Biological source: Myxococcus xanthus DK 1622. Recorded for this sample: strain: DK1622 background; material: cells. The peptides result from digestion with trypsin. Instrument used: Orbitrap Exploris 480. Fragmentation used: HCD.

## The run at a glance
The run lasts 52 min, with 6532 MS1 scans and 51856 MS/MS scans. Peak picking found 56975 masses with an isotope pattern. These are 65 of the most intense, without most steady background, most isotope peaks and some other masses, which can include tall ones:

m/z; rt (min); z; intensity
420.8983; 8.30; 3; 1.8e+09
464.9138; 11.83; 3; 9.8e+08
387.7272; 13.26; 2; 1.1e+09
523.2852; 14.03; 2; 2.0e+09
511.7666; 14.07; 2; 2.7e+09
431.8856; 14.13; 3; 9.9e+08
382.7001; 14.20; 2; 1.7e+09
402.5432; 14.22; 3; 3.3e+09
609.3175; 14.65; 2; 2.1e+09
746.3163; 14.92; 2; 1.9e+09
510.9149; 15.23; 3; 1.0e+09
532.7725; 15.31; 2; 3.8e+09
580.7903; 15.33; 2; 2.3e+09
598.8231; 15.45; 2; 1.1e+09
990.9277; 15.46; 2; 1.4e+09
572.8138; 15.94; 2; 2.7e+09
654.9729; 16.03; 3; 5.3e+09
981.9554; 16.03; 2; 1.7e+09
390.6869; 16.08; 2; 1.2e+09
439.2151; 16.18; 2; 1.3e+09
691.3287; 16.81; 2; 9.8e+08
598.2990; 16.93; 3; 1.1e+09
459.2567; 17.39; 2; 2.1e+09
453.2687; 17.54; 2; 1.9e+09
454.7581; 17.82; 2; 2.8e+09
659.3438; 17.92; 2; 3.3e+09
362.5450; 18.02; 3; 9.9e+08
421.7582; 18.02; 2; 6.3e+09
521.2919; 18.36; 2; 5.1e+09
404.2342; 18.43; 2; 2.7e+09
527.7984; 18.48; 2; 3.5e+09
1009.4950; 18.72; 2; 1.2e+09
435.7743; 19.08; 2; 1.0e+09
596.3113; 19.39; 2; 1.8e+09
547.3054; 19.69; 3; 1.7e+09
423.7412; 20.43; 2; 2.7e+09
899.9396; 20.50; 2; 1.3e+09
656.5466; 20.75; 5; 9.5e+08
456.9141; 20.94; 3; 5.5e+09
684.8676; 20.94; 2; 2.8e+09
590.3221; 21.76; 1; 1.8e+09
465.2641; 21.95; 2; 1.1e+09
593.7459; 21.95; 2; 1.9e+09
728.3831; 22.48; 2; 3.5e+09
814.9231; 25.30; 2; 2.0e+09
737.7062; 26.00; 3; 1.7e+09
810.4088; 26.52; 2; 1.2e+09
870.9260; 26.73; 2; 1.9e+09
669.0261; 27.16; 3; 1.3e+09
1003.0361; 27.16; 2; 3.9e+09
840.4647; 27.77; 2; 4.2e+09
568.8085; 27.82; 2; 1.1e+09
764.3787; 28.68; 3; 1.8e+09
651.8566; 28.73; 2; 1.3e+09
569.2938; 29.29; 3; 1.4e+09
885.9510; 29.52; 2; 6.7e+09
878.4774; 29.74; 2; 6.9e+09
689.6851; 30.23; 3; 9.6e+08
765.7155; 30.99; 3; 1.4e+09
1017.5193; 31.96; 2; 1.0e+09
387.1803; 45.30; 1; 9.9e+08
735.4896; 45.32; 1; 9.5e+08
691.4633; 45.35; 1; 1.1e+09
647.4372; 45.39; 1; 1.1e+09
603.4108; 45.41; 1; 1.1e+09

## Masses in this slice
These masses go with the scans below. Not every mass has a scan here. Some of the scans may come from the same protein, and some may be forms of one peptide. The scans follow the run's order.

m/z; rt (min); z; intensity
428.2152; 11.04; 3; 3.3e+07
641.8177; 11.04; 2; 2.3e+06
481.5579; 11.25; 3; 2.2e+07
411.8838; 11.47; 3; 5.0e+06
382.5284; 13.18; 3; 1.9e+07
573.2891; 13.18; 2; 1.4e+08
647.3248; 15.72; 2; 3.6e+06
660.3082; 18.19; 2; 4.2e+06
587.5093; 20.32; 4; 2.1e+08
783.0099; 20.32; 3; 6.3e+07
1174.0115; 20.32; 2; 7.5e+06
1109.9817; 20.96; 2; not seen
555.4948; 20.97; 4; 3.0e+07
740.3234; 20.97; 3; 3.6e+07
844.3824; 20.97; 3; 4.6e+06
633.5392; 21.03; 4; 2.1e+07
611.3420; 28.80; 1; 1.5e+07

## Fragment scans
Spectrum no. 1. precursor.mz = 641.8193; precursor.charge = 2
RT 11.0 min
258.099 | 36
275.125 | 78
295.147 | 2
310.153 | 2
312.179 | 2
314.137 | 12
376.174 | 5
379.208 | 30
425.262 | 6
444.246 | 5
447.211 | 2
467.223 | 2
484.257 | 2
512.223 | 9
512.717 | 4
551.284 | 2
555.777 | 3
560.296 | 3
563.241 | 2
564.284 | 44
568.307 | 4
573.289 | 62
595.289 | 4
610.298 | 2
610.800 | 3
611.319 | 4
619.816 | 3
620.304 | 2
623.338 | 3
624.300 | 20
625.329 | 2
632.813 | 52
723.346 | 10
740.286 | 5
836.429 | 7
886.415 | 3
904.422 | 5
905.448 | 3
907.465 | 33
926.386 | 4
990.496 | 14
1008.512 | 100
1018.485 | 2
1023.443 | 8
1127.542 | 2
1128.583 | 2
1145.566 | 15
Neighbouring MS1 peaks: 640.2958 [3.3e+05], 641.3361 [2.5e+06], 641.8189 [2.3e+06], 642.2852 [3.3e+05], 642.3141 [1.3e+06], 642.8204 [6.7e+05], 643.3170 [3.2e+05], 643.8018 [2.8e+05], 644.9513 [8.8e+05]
Ions assigned: 379.208 [y3]; 595.289 [y5]; 723.346 [y6]; 836.429 [y7]; 907.465 [y8]; 1008.512 [y9]; 1145.566 [y10]; 573.289 [y10^2]; 275.125 [b2]; 376.174 [b3]; 447.211 [b4]; 560.296 [b5]; 904.422 [b8]; 990.496 [y9-18]; 564.284 [y10-18^2]; 886.415 [b8-18]; 632.813 [p-18^2]; 310.153 [int HTA]
Rank 1: HHTAIQTDGFR
Confidence in the match: 0.99
Runners-up: none

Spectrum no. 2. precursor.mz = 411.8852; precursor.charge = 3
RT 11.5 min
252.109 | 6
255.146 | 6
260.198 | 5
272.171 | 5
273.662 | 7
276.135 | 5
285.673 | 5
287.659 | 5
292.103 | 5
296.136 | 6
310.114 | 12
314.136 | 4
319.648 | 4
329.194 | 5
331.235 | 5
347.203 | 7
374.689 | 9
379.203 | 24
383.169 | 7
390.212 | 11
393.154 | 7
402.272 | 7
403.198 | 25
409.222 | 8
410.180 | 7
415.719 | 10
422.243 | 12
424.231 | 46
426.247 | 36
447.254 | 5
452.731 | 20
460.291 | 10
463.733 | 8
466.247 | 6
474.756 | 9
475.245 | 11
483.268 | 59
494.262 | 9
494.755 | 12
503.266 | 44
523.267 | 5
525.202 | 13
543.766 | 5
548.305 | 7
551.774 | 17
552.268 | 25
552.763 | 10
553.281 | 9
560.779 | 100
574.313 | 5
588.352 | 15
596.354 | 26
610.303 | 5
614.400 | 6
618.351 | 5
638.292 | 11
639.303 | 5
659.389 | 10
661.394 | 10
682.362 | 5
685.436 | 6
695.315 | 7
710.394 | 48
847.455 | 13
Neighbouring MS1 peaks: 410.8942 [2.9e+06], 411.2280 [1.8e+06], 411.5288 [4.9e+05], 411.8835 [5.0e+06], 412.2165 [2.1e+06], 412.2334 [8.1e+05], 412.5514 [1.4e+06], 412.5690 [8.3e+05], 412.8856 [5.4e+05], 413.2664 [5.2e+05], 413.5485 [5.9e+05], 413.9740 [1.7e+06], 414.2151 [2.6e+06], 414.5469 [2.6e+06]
Ions assigned: 272.171 [y2]; 329.194 [y3]; 426.247 [y4]; 483.268 [y5]; 596.354 [y6]; 710.394 [y7]; 847.455 [y8]; 424.231 [y8^2]; 474.756 [y9^2]; 503.266 [y10^2]; 560.779 [y11^2]; 638.292 [b6]; 319.648 [b6^2]; 255.146 [y2-17]; 409.222 [y4-17]; 466.247 [y5-17]; 415.719 [y8-17^2]; 494.262 [y10-18^2]; 494.755 [y10-17^2]; 551.774 [y11-18^2]; 552.268 [y11-17^2]; 252.109 [int HN]; 296.136 [int GTH]; 410.180 [int GTHN]
Rank 1: IDGTHNLGPGPR
Confidence in the match: 0.90
Runners-up: none

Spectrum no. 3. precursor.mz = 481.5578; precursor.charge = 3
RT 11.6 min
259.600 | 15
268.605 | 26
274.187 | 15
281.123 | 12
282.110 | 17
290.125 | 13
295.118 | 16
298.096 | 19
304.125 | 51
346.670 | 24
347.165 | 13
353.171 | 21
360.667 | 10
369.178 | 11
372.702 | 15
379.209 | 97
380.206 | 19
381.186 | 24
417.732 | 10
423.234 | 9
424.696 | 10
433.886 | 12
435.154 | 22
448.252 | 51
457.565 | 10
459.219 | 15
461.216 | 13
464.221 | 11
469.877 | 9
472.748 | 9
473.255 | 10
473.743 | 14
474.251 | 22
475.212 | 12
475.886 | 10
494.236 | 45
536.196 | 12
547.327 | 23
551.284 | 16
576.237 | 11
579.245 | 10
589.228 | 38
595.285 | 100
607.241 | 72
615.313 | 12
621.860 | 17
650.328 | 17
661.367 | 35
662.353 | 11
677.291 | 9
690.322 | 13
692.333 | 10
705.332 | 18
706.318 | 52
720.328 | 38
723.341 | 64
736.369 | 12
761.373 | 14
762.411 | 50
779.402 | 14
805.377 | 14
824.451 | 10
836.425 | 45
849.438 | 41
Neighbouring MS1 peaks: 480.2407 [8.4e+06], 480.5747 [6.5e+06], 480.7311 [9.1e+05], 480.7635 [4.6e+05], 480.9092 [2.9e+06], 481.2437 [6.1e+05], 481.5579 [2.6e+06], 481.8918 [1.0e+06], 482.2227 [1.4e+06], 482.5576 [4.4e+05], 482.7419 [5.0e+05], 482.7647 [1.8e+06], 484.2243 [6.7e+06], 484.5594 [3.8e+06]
Compared with scan 1, this peptide measures about 160.03 Da heavier. The peaks in common include scan 1's y3, y5, y6 and y7. Shifted by that mass: scan 1's b2 to 435.154 (b3 here), b3 to 536.196 (b4 here), b4 to 607.241 (b5 here), b5 to 720.328 (b6 here).
Ions assigned: 379.209 [y3]; 494.236 [y4]; 595.285 [y5]; 723.341 [y6]; 836.425 [y7]; 298.096 [b2]; 435.154 [b3]; 536.196 [b4]; 268.605 [b4^2]; 607.241 [b5]; 304.125 [b5^2]; 720.328 [b6]; 360.667 [b6^2]; 424.696 [b7^2]; 475.212 [b8^2]; 705.332 [y6-18]; 706.318 [y6-17]; 353.171 [y6-18^2]; 259.600 [b4-18^2]; 589.228 [b5-18]; 295.118 [b5-18^2]; 579.245 [a5]; 692.333 [a6]; 475.886 [p-17^3]; 423.234 [int HTAI]
Rank 1: C[Carbamidomethyl]HHTAIQTDGFR
Confidence in the match: 0.99
Runners-up: none

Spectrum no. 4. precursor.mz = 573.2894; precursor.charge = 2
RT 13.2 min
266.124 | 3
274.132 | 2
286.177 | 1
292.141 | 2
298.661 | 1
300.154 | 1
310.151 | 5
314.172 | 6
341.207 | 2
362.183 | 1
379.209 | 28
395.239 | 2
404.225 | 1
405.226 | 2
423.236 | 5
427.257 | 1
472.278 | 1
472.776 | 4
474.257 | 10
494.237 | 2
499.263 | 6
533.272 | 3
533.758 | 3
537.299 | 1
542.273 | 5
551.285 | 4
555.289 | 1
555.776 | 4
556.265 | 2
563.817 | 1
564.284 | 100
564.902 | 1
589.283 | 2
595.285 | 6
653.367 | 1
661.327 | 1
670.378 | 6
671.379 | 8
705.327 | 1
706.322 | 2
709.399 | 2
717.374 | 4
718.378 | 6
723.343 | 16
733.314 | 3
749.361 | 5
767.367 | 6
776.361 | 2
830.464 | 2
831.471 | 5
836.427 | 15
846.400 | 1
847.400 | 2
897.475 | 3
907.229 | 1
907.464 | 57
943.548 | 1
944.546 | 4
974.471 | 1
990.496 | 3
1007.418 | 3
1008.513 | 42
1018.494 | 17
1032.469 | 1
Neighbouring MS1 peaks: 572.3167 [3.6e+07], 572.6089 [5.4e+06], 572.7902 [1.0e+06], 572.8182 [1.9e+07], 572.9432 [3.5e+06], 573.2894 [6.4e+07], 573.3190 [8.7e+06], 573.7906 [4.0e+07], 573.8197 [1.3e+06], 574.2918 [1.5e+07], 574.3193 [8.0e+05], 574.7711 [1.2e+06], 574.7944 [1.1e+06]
Compared with scan 1, the neutral mass is about 137.06 Da lighter. The peaks in common include that scan's y3, y5, y6, y7, y8 and y9. Shifted by that mass: scan 1's b4 to 310.151 (b3 here), b5 to 423.236 (b4 here), b8 to 767.367 (b7 here).
Ions assigned: 379.209 [y3]; 494.237 [y4]; 595.285 [y5]; 723.343 [y6]; 836.427 [y7]; 907.464 [y8]; 1008.513 [y9]; 310.151 [b3]; 423.236 [b4]; 767.367 [b7]; 362.183 [y3-17]; 705.327 [y6-18]; 706.322 [y6-17]; 990.496 [y9-18]; 292.141 [b3-18]; 405.226 [b4-18]; 749.361 [b7-18]; 395.239 [a4]; 564.284 [p-18^2]; 286.177 [int TAI]
Rank 1: HTAIQTDGFR
Confidence in the match: 0.99
Runners-up: none

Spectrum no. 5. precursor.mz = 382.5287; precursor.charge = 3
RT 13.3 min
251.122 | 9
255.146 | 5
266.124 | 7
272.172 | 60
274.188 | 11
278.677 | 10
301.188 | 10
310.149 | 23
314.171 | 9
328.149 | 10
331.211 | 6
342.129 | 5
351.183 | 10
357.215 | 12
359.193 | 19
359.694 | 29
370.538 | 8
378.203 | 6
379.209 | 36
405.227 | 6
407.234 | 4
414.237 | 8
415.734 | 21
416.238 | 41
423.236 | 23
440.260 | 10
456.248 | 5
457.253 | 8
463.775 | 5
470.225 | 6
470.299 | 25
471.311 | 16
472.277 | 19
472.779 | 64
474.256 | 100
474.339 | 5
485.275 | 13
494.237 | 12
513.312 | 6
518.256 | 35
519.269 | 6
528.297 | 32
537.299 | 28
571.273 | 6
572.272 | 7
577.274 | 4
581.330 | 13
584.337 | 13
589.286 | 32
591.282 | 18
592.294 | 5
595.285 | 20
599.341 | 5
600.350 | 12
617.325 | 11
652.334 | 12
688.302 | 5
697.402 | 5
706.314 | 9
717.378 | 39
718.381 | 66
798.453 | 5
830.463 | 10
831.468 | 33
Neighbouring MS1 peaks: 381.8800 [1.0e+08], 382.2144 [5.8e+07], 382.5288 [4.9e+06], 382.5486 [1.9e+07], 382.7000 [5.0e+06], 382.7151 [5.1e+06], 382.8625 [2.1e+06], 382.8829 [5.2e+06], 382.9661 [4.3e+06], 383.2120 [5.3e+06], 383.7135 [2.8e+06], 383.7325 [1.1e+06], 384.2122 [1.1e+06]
Same neutral mass as scan 4, at another charge and at about the same time. Recurring here: scan 4's b3, b4, y3, y4 and y5.
Ions assigned: 379.209 [y3]; 494.237 [y4]; 595.285 [y5]; 310.149 [b3]; 423.236 [b4]; 652.334 [b6]; 577.274 [y5-18]; 706.314 [y6-17]; 405.227 [b4-18]
Rank 1: HTAIQTDGFR
Confidence in the match: 0.80
Runners-up: none

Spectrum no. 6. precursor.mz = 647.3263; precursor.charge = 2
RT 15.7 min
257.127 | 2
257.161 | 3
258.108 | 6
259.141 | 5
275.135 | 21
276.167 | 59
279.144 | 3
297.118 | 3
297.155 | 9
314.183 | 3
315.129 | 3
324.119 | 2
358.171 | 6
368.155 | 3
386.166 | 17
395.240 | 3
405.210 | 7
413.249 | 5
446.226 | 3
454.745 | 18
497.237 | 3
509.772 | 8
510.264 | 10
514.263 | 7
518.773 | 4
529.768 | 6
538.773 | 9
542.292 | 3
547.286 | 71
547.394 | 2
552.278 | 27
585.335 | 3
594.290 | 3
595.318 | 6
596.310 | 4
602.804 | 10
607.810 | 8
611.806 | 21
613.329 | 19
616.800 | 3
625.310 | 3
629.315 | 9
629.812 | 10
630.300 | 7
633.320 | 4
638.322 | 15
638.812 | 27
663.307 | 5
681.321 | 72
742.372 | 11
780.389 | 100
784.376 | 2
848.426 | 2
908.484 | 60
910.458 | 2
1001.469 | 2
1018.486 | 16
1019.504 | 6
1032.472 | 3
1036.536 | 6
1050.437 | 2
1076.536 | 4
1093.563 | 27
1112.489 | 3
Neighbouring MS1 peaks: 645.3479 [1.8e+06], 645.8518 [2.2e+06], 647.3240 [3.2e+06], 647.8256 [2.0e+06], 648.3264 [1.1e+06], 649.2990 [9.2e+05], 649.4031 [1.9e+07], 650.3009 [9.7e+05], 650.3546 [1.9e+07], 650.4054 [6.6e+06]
Ions assigned: 276.167 [y2]; 405.210 [y3]; 552.278 [y4]; 681.321 [y5]; 780.389 [y6]; 908.484 [y7]; 454.745 [y7^2]; 1036.536 [y8]; 518.773 [y8^2]; 1093.563 [y9]; 547.286 [y9^2]; 611.806 [y10^2]; 258.108 [b3]; 386.166 [b4]; 514.263 [b5]; 613.329 [b6]; 742.372 [b7]; 1018.486 [b9]; 259.141 [y2-17]; 663.307 [y5-18]; 509.772 [y8-18^2]; 510.264 [y8-17^2]; 1076.536 [y9-17]; 538.773 [y9-17^2]; 602.804 [y10-18^2]; 368.155 [b4-18]; 497.237 [b5-17]; 595.318 [b6-18]; 596.310 [b6-17]; 358.171 [a4]; 585.335 [a6]; 638.322 [p-18^2]; 638.812 [p-17^2]; 257.161 [int QK]; 297.118 [int EGQ-18]; 314.183 [int GQK]; 315.129 [int EGQ]; 413.249 [int GQKV]
Rank 1: AEGQKVEFETR
Confidence in the match: 0.99
Runners-up: none

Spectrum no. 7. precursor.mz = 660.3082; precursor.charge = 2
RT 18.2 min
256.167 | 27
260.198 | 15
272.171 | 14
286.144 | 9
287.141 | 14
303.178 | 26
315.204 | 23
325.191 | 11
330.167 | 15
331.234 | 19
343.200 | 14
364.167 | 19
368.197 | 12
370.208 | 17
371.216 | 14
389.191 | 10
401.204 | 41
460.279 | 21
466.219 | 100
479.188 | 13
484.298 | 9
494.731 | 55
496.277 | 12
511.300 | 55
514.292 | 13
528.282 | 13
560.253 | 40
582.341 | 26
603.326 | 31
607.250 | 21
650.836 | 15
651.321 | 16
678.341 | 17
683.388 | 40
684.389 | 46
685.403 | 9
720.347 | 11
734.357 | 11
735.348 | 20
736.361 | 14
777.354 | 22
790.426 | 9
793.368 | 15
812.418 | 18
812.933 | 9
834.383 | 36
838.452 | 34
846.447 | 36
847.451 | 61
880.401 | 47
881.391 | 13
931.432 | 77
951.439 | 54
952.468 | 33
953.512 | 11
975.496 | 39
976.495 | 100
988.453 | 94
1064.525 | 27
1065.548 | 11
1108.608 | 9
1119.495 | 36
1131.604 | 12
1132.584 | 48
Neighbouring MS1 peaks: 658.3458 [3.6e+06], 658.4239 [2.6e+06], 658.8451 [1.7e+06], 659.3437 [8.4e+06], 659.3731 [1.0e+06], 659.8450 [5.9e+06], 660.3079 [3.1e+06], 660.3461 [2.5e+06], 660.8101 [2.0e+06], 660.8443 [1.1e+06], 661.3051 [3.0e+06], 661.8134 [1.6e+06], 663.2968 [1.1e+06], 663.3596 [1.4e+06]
Ions assigned: 364.167 [y3]; 479.188 [y4]; 607.250 [y5]; 720.347 [y6]; 777.354 [y7]; 834.383 [y8]; 931.432 [y9]; 466.219 [y9^2]; 988.453 [y10]; 494.731 [y10^2]; 1119.495 [y11]; 560.253 [y11^2]; 389.191 [b4]
Rank 1: SLMGPGGIQDC[Carbamidomethyl]GK
Confidence in the match: 0.99
Runners-up: none

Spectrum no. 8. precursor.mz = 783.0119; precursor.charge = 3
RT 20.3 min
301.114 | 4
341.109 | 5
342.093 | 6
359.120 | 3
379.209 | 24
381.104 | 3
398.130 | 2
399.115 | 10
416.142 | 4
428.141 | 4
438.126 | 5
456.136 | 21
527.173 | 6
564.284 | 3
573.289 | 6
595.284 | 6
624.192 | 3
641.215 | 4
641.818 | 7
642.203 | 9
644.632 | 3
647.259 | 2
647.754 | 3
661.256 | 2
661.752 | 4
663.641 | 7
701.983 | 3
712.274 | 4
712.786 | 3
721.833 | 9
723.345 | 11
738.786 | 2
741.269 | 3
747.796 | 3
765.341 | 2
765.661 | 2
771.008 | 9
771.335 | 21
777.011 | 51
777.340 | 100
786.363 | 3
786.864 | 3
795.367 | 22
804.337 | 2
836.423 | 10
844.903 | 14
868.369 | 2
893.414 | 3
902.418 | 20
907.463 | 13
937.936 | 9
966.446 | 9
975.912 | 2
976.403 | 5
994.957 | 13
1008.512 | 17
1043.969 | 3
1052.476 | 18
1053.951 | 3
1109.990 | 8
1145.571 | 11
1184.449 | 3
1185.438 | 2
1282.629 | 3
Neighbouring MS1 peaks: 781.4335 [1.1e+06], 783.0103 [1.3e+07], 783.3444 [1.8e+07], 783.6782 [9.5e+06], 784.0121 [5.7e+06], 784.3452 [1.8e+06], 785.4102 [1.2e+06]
Relative to scan 3, the neutral mass is about 904.36 Da heavier. The peaks in common include scan 3's y3, y5, y6 and y7.
Ions assigned: 379.209 [y3]; 595.284 [y5]; 723.345 [y6]; 836.423 [y7]; 907.463 [y8]; 1008.512 [y9]; 1145.571 [y10]; 573.289 [y10^2]; 1282.629 [y11]; 641.818 [y11^2]; 721.833 [y12^2]; 795.367 [y13^2]; 844.903 [y14^2]; 902.418 [y15^2]; 937.936 [y16^2]; 966.446 [y17^2]; 994.957 [y18^2]; 663.641 [y18^3]; 1052.476 [y19^2]; 701.983 [y19^3]; 1109.990 [y20^2]; 359.120 [b3]; 416.142 [b4]; 564.284 [y10-18^2]; 786.363 [y13-18^2]; 893.414 [y15-18^2]; 341.109 [b3-18]; 342.093 [b3-17]; 398.130 [b4-18]; 399.115 [b4-17]; 456.136 [b5-17]; 527.173 [b6-17]; 641.215 [b7-18]; 642.203 [b7-17]; 741.269 [b8-17]; 1184.449 [b11-18]; 1185.438 [b11-17]; 661.256 [b12-18^2]; 661.752 [b12-17^2]; 712.274 [b13-17^2]; 747.796 [b14-17^2]; 804.337 [b15-17^2]; 868.369 [b16-17^2]; 975.912 [b18-18^2]; 976.403 [b18-17^2]; 777.011 [p-18^3]; 777.340 [p-17^3]; 301.114 [int DGGA]; 786.864 [y13-18^2 M+1]
Rank 1: QDDGGADVFC[Carbamidomethyl]HHTAIQTDGFR
Confidence in the match: 0.99
Runners-up: none

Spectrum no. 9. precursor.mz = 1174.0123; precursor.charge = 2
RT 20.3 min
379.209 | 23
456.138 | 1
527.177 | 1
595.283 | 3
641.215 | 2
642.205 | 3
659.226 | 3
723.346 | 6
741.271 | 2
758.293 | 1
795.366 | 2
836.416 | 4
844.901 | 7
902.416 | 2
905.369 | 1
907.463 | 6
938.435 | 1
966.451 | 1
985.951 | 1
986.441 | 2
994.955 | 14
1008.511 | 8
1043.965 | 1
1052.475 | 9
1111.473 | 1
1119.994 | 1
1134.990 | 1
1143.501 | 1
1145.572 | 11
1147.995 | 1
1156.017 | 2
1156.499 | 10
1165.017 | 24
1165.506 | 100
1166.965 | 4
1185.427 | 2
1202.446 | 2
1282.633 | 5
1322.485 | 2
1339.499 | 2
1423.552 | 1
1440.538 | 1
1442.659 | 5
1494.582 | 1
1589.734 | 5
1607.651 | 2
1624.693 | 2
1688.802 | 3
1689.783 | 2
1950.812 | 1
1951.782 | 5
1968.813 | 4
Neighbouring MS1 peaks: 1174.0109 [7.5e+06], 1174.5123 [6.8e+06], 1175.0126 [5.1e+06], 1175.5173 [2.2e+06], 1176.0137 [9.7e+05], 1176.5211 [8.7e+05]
The same neutral mass as scan 8, in a different charge state and at about the same time. Shared peaks include scan 8's y10, y11, y13^2, y14^2, y15^2, y17^2, y18^2 and y19^2.
Ions assigned: 379.209 [y3]; 595.283 [y5]; 723.346 [y6]; 836.416 [y7]; 907.463 [y8]; 1008.511 [y9]; 1145.572 [y10]; 1282.633 [y11]; 1442.659 [y12]; 1589.734 [y13]; 795.366 [y13^2]; 1688.802 [y14]; 844.901 [y14^2]; 902.416 [y15^2]; 966.451 [y17^2]; 994.955 [y18^2]; 1052.475 [y19^2]; 659.226 [b7]; 758.293 [b8]; 905.369 [b9]; 1202.446 [b11]; 1339.499 [b12]; 1440.538 [b13]; 1624.693 [b15]; 1968.813 [b18]; 985.951 [y18-18^2]; 986.441 [y18-17^2]; 1043.965 [y19-17^2]; 456.138 [b5-17]; 527.177 [b6-17]; 641.215 [b7-18]; 642.205 [b7-17]; 741.271 [b8-17]; 1185.427 [b11-17]; 1322.485 [b12-17]; 1423.552 [b13-17]; 1494.582 [b14-17]; 1607.651 [b15-17]; 1950.812 [b18-18]; 1951.782 [b18-17]; 1165.017 [p-18^2]; 1165.506 [p-17^2]
Rank 1: QDDGGADVFC[Carbamidomethyl]HHTAIQTDGFR
Confidence in the match: 0.99
Runners-up: none

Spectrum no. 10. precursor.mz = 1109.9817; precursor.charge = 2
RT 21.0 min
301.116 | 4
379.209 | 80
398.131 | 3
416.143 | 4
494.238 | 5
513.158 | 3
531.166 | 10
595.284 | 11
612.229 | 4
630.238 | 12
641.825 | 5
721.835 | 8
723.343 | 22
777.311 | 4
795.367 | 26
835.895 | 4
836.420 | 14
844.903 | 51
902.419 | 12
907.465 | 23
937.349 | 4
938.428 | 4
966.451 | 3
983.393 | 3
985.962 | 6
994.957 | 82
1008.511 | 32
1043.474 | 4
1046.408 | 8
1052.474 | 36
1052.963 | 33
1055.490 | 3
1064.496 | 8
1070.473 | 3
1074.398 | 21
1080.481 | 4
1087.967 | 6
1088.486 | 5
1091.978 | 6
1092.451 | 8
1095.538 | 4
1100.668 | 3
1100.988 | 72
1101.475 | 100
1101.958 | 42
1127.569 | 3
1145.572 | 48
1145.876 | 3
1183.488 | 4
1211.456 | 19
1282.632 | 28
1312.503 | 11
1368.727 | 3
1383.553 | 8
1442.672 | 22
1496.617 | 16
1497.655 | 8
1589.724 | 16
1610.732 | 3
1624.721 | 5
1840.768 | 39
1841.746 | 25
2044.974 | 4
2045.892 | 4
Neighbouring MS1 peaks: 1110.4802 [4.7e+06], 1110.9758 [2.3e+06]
Compared with scan 9, this peptide measures about 128.06 Da lighter. Shared peaks include that scan's y12, y13, y13^2, y14^2, y15^2, y17^2, y18^2 and y19^2. Shifted by that mass: that scan's b7 to 531.166 (b6 here), b8 to 630.238 (b7 here), b9 to 777.311 (b8 here), b11 to 1074.398 (b10 here), b12 to 1211.456 (b11 here).
Ions assigned: 379.209 [y3]; 494.238 [y4]; 595.284 [y5]; 723.343 [y6]; 836.420 [y7]; 907.465 [y8]; 1008.511 [y9]; 1145.572 [y10]; 1282.632 [y11]; 641.825 [y11^2]; 1442.672 [y12]; 721.835 [y12^2]; 1589.724 [y13]; 795.367 [y13^2]; 844.903 [y14^2]; 902.419 [y15^2]; 966.451 [y17^2]; 994.957 [y18^2]; 1052.474 [y19^2]; 416.143 [b5]; 531.166 [b6]; 630.238 [b7]; 777.311 [b8]; 937.349 [b9]; 1074.398 [b10]; 1211.456 [b11]; 1312.503 [b12]; 1383.553 [b13]; 1496.617 [b14]; 1840.768 [b17]; 1127.569 [y10-18]; 835.895 [y14-18^2]; 985.962 [y18-18^2]; 1043.474 [y19-18^2]; 398.131 [b5-18]; 513.158 [b6-18]; 612.229 [b7-18]; 1046.408 [a10]; 1100.988 [p-18^2]; 1101.475 [p-17^2]; 301.116 [int DGGA]
Rank 1: DDGGADVFC[Carbamidomethyl]HHTAIQTDGFR
Confidence in the match: 0.99
Runners-up: none

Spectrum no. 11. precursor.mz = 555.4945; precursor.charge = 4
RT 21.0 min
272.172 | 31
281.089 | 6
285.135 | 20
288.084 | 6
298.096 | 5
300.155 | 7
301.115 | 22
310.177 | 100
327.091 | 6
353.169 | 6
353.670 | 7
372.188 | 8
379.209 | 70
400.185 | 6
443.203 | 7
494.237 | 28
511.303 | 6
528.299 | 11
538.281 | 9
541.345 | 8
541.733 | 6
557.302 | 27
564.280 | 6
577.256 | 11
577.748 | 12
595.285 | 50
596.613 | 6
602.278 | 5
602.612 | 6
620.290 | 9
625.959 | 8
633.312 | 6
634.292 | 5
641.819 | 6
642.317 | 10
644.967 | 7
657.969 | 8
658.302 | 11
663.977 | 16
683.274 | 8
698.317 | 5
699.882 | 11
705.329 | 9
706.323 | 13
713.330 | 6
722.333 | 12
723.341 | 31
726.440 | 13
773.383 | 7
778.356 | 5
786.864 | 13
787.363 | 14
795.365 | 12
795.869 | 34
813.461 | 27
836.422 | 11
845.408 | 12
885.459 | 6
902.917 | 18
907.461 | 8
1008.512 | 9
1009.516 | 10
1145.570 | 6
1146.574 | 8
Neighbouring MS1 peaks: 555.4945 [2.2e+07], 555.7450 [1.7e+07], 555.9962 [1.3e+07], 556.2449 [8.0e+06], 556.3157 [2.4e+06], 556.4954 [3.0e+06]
The same neutral mass as scan 10, at another charge and at about the same time. Recurring here: scan 10's y5, y6, y7, y8, y9, y10, y11^2 and y13^2.
Ions assigned: 379.209 [y3]; 494.237 [y4]; 595.285 [y5]; 723.341 [y6]; 836.422 [y7]; 907.461 [y8]; 1008.512 [y9]; 1145.570 [y10]; 641.819 [y11^2]; 795.365 [y13^2]; 288.084 [b3]; 705.329 [y6-18]; 706.323 [y6-17]; 353.169 [y6-18^2]; 564.280 [y10-18^2]; 633.312 [y11-17^2]; 327.091 [b4-18]; 683.274 [b13-18^2]; 301.115 [int DGGA]; 1009.516 [y9 M+1]; 1146.574 [y10 M+1]
Rank 1: DDGGADVFC[Carbamidomethyl]HHTAIQTDGFR
Confidence in the match: 0.99
Runners-up: none

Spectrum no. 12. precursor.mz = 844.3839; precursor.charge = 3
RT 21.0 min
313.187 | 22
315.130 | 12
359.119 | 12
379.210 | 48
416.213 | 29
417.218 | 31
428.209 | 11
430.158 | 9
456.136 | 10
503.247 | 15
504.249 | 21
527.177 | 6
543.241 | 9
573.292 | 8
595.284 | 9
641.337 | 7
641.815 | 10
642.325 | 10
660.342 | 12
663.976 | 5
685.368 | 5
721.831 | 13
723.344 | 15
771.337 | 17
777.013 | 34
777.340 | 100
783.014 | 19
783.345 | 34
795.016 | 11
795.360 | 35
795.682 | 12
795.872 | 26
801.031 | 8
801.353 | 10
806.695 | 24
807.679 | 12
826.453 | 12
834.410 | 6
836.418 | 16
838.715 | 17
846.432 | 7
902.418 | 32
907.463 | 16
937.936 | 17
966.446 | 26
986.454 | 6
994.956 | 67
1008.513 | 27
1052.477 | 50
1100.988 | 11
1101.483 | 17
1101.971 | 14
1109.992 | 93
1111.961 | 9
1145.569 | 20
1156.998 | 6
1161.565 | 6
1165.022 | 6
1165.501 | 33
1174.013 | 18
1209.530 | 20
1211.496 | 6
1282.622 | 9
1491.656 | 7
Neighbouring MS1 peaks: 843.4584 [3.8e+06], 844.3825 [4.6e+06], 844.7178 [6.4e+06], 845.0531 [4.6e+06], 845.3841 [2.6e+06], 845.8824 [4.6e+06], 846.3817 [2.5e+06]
Relative to scan 8, this peptide measures about 184.12 Da heavier. Recurring here: that scan's y12^2, y13^2, y15^2, y16^2, y17^2, y18^2, y19^2 and y20^2. Shifted by that mass: that scan's b3 to 543.241 (b5 here).
Ions assigned: 379.210 [y3]; 595.284 [y5]; 723.344 [y6]; 836.418 [y7]; 907.463 [y8]; 1008.513 [y9]; 1145.569 [y10]; 573.292 [y10^2]; 1282.622 [y11]; 641.815 [y11^2]; 721.831 [y12^2]; 795.360 [y13^2]; 902.418 [y15^2]; 937.936 [y16^2]; 966.446 [y17^2]; 994.956 [y18^2]; 1052.477 [y19^2]; 1109.992 [y20^2]; 1174.013 [y21^2]; 783.014 [y21^3]; 1209.530 [y22^2]; 806.695 [y22^3]; 313.187 [b3]; 428.209 [b4]; 543.241 [b5]; 986.454 [y18-17^2]; 1100.988 [y20-18^2]; 1101.483 [y20-17^2]; 1165.501 [y21-17^2]; 838.715 [p-17^3]; 315.130 [int AQD]; 359.119 [int QDD]; 430.158 [int AQDD]; 783.345 [y21^3 M+1]
Rank 1: IAQDDGGADVFC[Carbamidomethyl]HHTAIQTDGFR
Confidence in the match: 0.99
Runners-up: none

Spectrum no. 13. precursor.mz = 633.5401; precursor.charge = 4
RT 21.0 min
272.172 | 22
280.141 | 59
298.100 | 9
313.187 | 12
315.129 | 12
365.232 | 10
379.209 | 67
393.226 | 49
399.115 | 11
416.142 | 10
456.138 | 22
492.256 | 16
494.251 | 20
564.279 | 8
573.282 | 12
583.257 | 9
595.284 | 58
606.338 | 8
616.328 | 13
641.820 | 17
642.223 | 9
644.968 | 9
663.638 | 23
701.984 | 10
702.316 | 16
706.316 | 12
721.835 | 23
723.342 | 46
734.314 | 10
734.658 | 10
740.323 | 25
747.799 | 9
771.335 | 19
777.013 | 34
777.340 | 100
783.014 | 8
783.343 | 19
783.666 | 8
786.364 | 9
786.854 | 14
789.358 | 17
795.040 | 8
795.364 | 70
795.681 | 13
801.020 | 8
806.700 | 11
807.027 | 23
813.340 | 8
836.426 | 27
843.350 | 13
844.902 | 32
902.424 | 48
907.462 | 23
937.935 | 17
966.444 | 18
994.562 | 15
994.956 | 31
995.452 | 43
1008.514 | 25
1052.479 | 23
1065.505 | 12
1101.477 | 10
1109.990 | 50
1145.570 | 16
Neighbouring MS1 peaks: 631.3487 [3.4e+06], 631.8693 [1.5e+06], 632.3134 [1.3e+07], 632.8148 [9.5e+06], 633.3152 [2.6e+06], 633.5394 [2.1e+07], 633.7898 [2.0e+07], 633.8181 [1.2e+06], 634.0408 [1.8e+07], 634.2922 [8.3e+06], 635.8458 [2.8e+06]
Same neutral mass as scan 12, in a different charge state and at about the same time. Recurring here: that scan's y15^2, y16^2, y17^2, y18^2, y19^2, y20^2, y21^3 and y22^3.
Ions assigned: 379.209 [y3]; 595.284 [y5]; 723.342 [y6]; 836.426 [y7]; 907.462 [y8]; 1008.514 [y9]; 1145.570 [y10]; 573.282 [y10^2]; 641.820 [y11^2]; 721.835 [y12^2]; 795.364 [y13^2]; 844.902 [y14^2]; 902.424 [y15^2]; 937.935 [y16^2]; 966.444 [y17^2]; 994.956 [y18^2]; 663.638 [y18^3]; 1052.479 [y19^2]; 701.984 [y19^3]; 1109.990 [y20^2]; 740.323 [y20^3]; 783.014 [y21^3]; 806.700 [y22^3]; 313.187 [b3]; 843.350 [b9]; 706.316 [y6-17]; 564.279 [y10-18^2]; 786.364 [y13-18^2]; 786.854 [y13-17^2]; 1101.477 [y20-17^2]; 315.129 [int AQD]; 416.142 [int QDDG]; 702.316 [y19^3 M+1]; 783.343 [y21^3 M+1]; 807.027 [y22^3 M+1]; 995.452 [y18^2 M+1]
Rank 1: IAQDDGGADVFC[Carbamidomethyl]HHTAIQTDGFR
Confidence in the match: 0.99
Runners-up: none

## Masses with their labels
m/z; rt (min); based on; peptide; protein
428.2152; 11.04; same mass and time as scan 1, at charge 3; HHTAIQTDGFR; cspA
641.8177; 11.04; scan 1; HHTAIQTDGFR; cspA
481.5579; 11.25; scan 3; C[Carbamidomethyl]HHTAIQTDGFR; cspA
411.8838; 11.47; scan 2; IDGTHNLGPGPR; sdhB
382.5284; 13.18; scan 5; HTAIQTDGFR (uncertain); cspA, if the peptide is right
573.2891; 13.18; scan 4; HTAIQTDGFR; cspA
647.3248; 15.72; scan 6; AEGQKVEFETR; cspA
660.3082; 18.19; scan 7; SLMGPGGIQDC[Carbamidomethyl]GK; sdhB
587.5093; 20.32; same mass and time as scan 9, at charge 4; QDDGGADVFC[Carbamidomethyl]HHTAIQTDGFR; cspA
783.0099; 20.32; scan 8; QDDGGADVFC[Carbamidomethyl]HHTAIQTDGFR; cspA
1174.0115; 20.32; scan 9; QDDGGADVFC[Carbamidomethyl]HHTAIQTDGFR; cspA
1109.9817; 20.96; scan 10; DDGGADVFC[Carbamidomethyl]HHTAIQTDGFR; cspA
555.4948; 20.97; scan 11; DDGGADVFC[Carbamidomethyl]HHTAIQTDGFR; cspA
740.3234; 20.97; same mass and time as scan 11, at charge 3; DDGGADVFC[Carbamidomethyl]HHTAIQTDGFR; cspA
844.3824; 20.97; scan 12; IAQDDGGADVFC[Carbamidomethyl]HHTAIQTDGFR; cspA
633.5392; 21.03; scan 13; IAQDDGGADVFC[Carbamidomethyl]HHTAIQTDGFR; cspA
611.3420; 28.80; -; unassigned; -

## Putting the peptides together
- Scans 1, 3, 4, 6, 8, 9, 10, 11, 12 and 13: 7 peptides of Cold-shock protein CspA (cspA, Q1DBV4). These scans cover residues 18-40 and 43-53 of its 68 residues. Scan 5 may belong here too.
- Scans 2 and 7: 2 peptides of succinate dehydrogenase (sdhB, Q1D6J0). These scans cover residues 136-147 and 209-221 of its 269 residues.